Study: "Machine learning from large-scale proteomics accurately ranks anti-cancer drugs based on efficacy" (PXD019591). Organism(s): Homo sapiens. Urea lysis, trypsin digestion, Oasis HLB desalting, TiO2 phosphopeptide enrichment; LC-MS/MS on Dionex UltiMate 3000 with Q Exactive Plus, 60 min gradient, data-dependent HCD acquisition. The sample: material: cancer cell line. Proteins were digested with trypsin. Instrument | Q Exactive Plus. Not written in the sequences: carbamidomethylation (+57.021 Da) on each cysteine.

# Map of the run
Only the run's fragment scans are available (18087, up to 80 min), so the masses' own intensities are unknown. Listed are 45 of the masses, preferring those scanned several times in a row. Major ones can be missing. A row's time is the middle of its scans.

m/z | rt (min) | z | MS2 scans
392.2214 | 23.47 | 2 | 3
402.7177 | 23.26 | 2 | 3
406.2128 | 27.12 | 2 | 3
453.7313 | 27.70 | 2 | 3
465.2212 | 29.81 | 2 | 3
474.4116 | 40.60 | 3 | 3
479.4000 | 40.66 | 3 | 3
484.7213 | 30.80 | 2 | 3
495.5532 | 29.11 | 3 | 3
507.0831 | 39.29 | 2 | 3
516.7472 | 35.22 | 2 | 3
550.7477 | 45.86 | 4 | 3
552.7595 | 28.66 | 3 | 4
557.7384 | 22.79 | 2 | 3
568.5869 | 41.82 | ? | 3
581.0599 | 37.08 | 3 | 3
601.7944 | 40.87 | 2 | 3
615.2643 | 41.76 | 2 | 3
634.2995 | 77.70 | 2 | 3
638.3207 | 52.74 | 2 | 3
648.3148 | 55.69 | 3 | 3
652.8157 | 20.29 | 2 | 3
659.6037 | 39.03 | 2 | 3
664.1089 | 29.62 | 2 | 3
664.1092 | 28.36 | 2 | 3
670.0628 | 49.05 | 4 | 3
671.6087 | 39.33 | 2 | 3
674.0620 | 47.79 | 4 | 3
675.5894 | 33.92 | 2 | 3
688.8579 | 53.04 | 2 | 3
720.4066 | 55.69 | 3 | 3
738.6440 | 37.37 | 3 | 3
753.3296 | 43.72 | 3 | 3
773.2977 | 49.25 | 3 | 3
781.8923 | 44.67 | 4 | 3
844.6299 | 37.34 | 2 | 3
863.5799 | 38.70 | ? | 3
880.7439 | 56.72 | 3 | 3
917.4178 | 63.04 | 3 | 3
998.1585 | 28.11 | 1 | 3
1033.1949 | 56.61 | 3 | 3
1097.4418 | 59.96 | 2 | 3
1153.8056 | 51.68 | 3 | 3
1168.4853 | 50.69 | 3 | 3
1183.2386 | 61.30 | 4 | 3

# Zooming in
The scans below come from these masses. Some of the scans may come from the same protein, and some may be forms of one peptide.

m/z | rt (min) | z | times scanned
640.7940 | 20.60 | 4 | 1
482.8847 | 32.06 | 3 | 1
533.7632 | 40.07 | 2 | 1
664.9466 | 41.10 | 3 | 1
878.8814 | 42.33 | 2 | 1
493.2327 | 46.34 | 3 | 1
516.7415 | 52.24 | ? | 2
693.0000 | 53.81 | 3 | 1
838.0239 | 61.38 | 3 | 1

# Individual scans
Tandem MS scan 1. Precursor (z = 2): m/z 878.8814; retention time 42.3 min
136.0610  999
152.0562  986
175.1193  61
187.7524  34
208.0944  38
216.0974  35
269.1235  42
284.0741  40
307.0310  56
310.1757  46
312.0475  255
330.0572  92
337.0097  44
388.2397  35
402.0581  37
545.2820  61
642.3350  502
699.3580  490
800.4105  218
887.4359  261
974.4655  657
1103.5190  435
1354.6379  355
Fragment assignments: y1 at 175.1193 | y4 at 545.2820 | y5 at 642.3350 | y6 at 699.3580 | y7 at 800.4105 | y8 at 887.4359 | y9 at 974.4655 | y10 at 1103.5190 | b3-H2O at 269.1235 | int(SQ) at 216.0974
Candidates, best first:
1) ASQS[+79.9663]SLESSTGPPCIR - toss-up
2) ASQSS[+79.9663]LESSTGPPCIR - long shot
3) AS[+79.9663]QSSLESSTGPPCIR - long shot

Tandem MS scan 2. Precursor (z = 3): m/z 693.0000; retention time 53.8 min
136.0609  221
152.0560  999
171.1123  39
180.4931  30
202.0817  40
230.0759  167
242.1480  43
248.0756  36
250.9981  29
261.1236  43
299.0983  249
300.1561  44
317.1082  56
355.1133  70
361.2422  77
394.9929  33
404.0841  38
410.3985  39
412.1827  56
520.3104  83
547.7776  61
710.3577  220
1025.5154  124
Fragment assignments: y3 at 361.2422 | y9 at 1025.5154 | b2 at 230.0759 | b3 at 317.1082 | y10-H3PO4^2 at 547.7776 | b3-H2O at 299.0983 | b4-H2O at 412.1827 | a2 at 202.0817
Candidates, best first:
1) NDSLLQTLS[+79.9663]PDSEHVTLK - very likely

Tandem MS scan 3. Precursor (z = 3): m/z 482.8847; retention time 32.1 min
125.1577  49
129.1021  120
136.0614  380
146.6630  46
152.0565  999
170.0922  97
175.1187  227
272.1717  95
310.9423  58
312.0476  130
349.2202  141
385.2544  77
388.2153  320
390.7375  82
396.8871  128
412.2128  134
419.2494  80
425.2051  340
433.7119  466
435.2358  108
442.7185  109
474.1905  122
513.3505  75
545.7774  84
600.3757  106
Fragment assignments: y1 at 175.1187 | y2 at 272.1717 | y3 at 385.2544 | y4 at 513.3505 | y5 at 600.3757 | y6^2 at 349.2202 | y7-H3PO4^2 at 390.7375
Candidates, best first:
1) TS[+79.9663]AQTT[+79.9663]PSKIPR - toss-up
2) T[+79.9663]SAQTT[+79.9663]PSKIPR - long shot
3) TSAQT[+79.9663]T[+79.9663]PSKIPR - long shot

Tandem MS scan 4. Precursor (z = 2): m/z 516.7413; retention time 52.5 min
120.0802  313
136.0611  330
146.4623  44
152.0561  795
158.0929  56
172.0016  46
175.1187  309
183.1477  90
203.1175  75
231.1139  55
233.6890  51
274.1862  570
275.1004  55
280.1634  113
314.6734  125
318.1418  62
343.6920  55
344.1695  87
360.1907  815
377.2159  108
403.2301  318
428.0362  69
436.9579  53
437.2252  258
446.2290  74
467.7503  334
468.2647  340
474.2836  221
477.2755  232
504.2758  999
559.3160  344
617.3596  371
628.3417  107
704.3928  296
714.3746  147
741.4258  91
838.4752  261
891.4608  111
Fragment assignments: y1 at 175.1187 | y2 at 274.1862 | y3 at 403.2301 | y4 at 504.2758 | y5 at 617.3596 | y6 at 704.3928 | y1-NH3 at 158.0929 | y6-H2O^2 at 343.6920 | b2-H3PO4 at 231.1139 | b3-H3PO4 at 318.1418 | precursor-H3PO4^2 at 467.7503 | imm F at 120.0802
Candidates, best first:
1) T[+79.9663]FSLTEVR - near certain

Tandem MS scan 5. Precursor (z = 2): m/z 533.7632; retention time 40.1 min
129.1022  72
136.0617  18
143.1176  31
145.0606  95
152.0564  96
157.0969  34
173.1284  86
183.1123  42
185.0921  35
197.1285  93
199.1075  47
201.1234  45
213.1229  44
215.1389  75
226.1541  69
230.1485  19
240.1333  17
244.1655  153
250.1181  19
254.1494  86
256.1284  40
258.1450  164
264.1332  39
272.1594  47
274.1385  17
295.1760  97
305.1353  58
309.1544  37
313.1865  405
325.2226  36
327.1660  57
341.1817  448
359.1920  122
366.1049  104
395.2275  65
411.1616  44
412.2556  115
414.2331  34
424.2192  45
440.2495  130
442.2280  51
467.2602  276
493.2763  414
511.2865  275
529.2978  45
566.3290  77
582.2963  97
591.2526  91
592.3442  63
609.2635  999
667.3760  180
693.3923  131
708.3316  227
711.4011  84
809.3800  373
Fragment assignments: y2 at 244.1655 | y3 at 411.1616 | y5 at 609.2635 | y5^2 at 305.1353 | y6 at 708.3316 | y7 at 809.3800 | b2 at 145.0606 | b3 at 258.1450 | b4 at 359.1920 | y1-H2O at 129.1022 | y2-H2O at 226.1541 | y3-H3PO4 at 313.1865 | y4-H3PO4 at 414.2331 | y5-H3PO4 at 511.2865 | y5-H2O at 591.2526 | y7-H3PO4 at 711.4011 | b3-H2O at 240.1333 | b4-H2O at 341.1817 | b5-H2O at 440.2495 | a3 at 230.1485 | int(TV-CO) at 173.1284 | int(TV-H2O) at 183.1123 | int(VP) at 197.1285 | int(PT) at 199.1075 | int(TV) at 201.1234 | int(LT) at 215.1389 | int(GLT-H2O) at 254.1494 | int(GLT) at 272.1594 | int(PTS[+79.9663]) at 366.1049
Candidates, best first:
1) SGLTVPTS[+79.9663]PK - near certain

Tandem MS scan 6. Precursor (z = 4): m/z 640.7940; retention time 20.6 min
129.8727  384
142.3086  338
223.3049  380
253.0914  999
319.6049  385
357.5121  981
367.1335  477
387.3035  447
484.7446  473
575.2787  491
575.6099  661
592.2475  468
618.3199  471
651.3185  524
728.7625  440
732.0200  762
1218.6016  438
Fragment assignments: y8^2 at 484.7446 | y20^3 at 732.0200 | b2 at 253.0914 | b3 at 367.1335 | b6-H3PO4 at 592.2475
Candidates, best first:
1) DHNVGS[+79.9663]PPKSPTHASPQHTQTEK - toss-up
2) DHNVGSPPKS[+79.9663]PTHASPQHTQTEK - long shot
3) DHNVGSPPKSPTHAS[+79.9663]PQHTQTEK - long shot

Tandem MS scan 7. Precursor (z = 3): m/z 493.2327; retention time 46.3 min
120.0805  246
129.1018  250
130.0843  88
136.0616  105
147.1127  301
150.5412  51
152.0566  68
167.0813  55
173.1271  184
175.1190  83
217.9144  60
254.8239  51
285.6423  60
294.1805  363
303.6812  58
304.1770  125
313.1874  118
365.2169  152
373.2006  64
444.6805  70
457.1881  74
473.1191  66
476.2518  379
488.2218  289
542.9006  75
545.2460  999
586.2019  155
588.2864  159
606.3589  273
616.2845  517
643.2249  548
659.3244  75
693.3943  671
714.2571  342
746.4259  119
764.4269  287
Fragment assignments: y1 at 147.1127 | y2 at 294.1805 | y3 at 365.2169 | y5 at 606.3589 | y5^2 at 303.6812 | y6 at 693.3943 | y7 at 764.4269 | b2 at 304.1770 | b4 at 586.2019 | b5 at 643.2249 | b6 at 714.2571 | y1-H2O at 129.1018 | y1-NH3 at 130.0843 | y4-NH3 at 476.2518 | y7-H2O at 746.4259 | b3-H3PO4 at 373.2006 | b4-H3PO4 at 488.2218 | b5-H3PO4 at 545.2460 | b6-H3PO4 at 616.2845 | int(IQA) at 313.1874 | imm F at 120.0805
Candidates, best first:
1) RFS[+79.9663]DGAASIQAFK - near certain

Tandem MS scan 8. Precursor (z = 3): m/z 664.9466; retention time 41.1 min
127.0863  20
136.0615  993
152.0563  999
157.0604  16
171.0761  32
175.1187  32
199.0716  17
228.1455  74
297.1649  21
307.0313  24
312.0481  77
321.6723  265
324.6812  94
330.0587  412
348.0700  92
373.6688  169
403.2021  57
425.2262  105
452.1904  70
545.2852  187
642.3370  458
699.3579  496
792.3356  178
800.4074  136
Fragment assignments: y1 at 175.1187 | y4 at 545.2852 | y5 at 642.3370 | y5^2 at 321.6723 | y6 at 699.3579 | y7 at 800.4074 | b2 at 228.1455 | b3-H3PO4 at 297.1649 | b4-H3PO4 at 425.2262 | b7-H3PO4 at 792.3356
Candidates, best first:
1) RAS[+79.9663]QSS[+79.9663]LESSTGPPCIR - toss-up
2) RAS[+79.9663]QS[+79.9663]SLESSTGPPCIR - long shot
3) RAS[+79.9663]QSSLES[+79.9663]STGPPCIR - long shot
4) RASQS[+79.9663]S[+79.9663]LESSTGPPCIR - long shot

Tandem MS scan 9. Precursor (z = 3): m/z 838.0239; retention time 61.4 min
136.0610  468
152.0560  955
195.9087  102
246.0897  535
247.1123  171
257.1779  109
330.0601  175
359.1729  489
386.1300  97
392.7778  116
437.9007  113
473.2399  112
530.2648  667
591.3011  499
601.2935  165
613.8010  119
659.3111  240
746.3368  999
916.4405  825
Fragment assignments: y4 at 473.2399 | y5 at 530.2648 | y6 at 659.3111 | y7 at 746.3368 | y9 at 916.4405
Candidates, best first:
1) TLRFS[+79.9663]LCS[+79.9663]DNLEGISEGPSNR - toss-up
2) T[+79.9663]LRFS[+79.9663]LCSDNLEGISEGPSNR - long shot
3) T[+79.9663]LRFSLCS[+79.9663]DNLEGISEGPSNR - long shot

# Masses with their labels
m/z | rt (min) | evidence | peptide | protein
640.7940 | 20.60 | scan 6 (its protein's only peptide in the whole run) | DHNVGS[+79.9663]PPKSPTHASPQHTQTEK (only a guess) | BLTP3B, if the peptide is right (rests on one peptide)
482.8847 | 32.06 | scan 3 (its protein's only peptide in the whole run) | TS[+79.9663]AQTT[+79.9663]PSKIPR (site uncertain) | CEP43 (rests on one peptide)
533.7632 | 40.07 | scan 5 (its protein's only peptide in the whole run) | SGLTVPTS[+79.9663]PK | PDCD4 (rests on one peptide)
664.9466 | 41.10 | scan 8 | RAS[+79.9663]QSS[+79.9663]LESSTGPPCIR (site uncertain) | RIMS1
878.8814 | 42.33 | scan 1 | ASQS[+79.9663]SLESSTGPPCIR (site uncertain) | RIMS1
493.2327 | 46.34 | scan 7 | RFS[+79.9663]DGAASIQAFK | SIK3
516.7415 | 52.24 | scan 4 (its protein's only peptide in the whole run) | T[+79.9663]FSLTEVR | KIF4A (rests on one peptide)
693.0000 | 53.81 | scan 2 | NDSLLQTLS[+79.9663]PDSEHVTLK | AKAP9
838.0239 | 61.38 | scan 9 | TLRFS[+79.9663]LCS[+79.9663]DNLEGISEGPSNR (site uncertain) | GAPVD1

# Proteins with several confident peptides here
- Scans 1 and 8: 2 peptides of Regulating synaptic membrane exocytosis protein 1 (RIMS1, Q86UR5). These scans cover residues 1675-1691 of its 1692 residues.